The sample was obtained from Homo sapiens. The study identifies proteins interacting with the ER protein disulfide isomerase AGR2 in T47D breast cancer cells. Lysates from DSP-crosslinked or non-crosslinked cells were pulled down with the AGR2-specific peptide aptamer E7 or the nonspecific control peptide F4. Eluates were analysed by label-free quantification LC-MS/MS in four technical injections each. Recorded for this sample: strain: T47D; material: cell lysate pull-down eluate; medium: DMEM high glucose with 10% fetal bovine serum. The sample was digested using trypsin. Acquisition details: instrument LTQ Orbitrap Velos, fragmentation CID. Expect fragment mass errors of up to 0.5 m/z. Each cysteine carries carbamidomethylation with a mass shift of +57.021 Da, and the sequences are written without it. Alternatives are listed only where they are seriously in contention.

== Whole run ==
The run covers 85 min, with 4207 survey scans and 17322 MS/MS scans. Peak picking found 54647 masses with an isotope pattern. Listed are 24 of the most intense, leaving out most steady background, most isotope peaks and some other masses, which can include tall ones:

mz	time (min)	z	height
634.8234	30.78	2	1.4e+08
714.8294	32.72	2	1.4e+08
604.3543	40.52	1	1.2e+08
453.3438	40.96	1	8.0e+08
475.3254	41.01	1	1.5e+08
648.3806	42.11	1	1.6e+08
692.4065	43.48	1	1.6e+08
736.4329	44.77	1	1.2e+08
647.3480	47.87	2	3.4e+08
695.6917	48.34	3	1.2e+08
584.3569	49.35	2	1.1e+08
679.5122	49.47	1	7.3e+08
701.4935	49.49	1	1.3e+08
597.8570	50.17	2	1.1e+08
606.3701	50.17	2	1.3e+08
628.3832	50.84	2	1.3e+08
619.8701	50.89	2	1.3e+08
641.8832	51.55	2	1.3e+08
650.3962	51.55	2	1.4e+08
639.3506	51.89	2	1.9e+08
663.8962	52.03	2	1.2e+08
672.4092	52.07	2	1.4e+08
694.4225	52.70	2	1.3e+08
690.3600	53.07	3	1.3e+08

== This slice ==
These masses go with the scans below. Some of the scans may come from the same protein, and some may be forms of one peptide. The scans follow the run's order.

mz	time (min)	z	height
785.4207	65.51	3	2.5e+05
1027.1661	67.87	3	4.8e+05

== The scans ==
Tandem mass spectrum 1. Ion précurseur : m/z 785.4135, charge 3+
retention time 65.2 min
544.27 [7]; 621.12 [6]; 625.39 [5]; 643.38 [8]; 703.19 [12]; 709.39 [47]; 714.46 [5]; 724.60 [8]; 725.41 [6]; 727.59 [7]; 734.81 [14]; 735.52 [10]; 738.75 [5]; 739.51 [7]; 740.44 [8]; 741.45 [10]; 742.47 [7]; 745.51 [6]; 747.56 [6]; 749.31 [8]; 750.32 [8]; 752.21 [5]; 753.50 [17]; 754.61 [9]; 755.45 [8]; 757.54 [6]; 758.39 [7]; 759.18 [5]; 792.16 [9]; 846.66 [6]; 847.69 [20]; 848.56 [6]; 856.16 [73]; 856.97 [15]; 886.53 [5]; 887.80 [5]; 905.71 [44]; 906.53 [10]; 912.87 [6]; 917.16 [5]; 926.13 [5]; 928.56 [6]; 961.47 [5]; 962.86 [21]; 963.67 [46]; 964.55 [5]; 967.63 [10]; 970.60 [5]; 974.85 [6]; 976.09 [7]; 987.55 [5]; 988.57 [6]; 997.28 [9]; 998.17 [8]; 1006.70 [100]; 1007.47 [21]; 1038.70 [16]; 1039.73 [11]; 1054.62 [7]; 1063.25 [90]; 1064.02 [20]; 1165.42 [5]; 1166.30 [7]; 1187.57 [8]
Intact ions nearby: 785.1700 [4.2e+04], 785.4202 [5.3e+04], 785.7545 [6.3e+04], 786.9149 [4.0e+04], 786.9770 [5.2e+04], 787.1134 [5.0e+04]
Suggested sequence: VELSDVQNPAISITENVLHFK at M+1
Probability: 0.45
Not ruled out: VELSDVQ[+0.9840]NPAISITENVLHFK, 0.20; VELSDVQN[+0.9840]PAISITENVLHFK, 0.20
Identified fragments for the leading candidate: 643.38: y(5) or b(6); 709.39: y(19)^3; 734.81: y(13)^2 or b(14)^2; 740.44: y(6)-NH3; 753.50: b(7)-H2O; 754.61: b(7)-H2O 13C; 757.54: y(6); 792.16: y(14)^2; 856.16: y(15)^2 or b(16)^2; 886.53: y(7); 905.71: y(16)^2 or b(17)^2; 962.86: y(17)^2; 987.55: y(8); 1006.70: y(18)^2; 1063.25: y(19)^2; 1187.57: y(10)

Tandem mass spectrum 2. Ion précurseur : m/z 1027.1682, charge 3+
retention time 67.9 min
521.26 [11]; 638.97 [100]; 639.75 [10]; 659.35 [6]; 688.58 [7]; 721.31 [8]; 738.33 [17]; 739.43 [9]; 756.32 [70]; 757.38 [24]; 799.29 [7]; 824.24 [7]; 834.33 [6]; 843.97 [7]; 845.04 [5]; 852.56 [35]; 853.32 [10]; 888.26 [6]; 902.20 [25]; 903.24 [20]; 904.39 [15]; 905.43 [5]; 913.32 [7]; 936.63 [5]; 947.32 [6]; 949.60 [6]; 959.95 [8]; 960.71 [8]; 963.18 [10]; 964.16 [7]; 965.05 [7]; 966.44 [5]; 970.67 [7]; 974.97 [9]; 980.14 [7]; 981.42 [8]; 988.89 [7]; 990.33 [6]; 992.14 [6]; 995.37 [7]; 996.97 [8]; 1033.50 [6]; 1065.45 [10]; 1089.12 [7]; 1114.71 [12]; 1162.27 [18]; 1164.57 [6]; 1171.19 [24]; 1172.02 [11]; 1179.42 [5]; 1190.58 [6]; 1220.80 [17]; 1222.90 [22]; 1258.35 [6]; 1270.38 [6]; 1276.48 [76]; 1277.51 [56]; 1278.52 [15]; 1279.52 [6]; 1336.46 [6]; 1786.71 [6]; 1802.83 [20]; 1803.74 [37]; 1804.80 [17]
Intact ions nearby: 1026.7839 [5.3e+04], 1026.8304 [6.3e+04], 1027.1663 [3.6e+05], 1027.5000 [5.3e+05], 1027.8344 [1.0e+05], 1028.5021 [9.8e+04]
Suggested sequence: DN[+0.9840]NPVVVLENELM[+15.9949]YGVPFEFPPEAQSK
Probability: 0.40
Not ruled out: DNN[+0.9840]PVVVLENELM[+15.9949]YGVPFEFPPEAQSK, 0.40
The doubt is over which residue is modified.
Identified fragments for the leading candidate: 638.97: y(11)^2; 659.35: y(6); 721.31: b(7)-H2O; 738.33: y(7)-H2O; 739.43: y(7)-H2O 13C; 756.32: y(7); 757.38: y(7) 13C; 834.33: b(8)-H2O; 843.97: b(15)-H2O^2; 852.56: b(15)^2; 902.20: b(16)^2; 981.42: b(9); 1089.12: b(19)^2; 1114.71: y(19)^2; 1171.19: y(20)^2; 1179.42: y(10); 1220.80: y(21)^2; 1276.48: y(11); 1277.51: y(11) 13C; 1786.71: b(16)-NH3; 1803.74: b(16); 1804.80: b(16) 13C

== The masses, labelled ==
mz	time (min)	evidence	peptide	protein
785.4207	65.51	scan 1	VELSDVQNPAISITENVLHFK at M+1 (only a guess)	HACD3, if the peptide is right
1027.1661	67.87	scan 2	DN[+0.9840]NPVVVLENELM[+15.9949]YGVPFEFPPEAQSK (site uncertain)	PDHB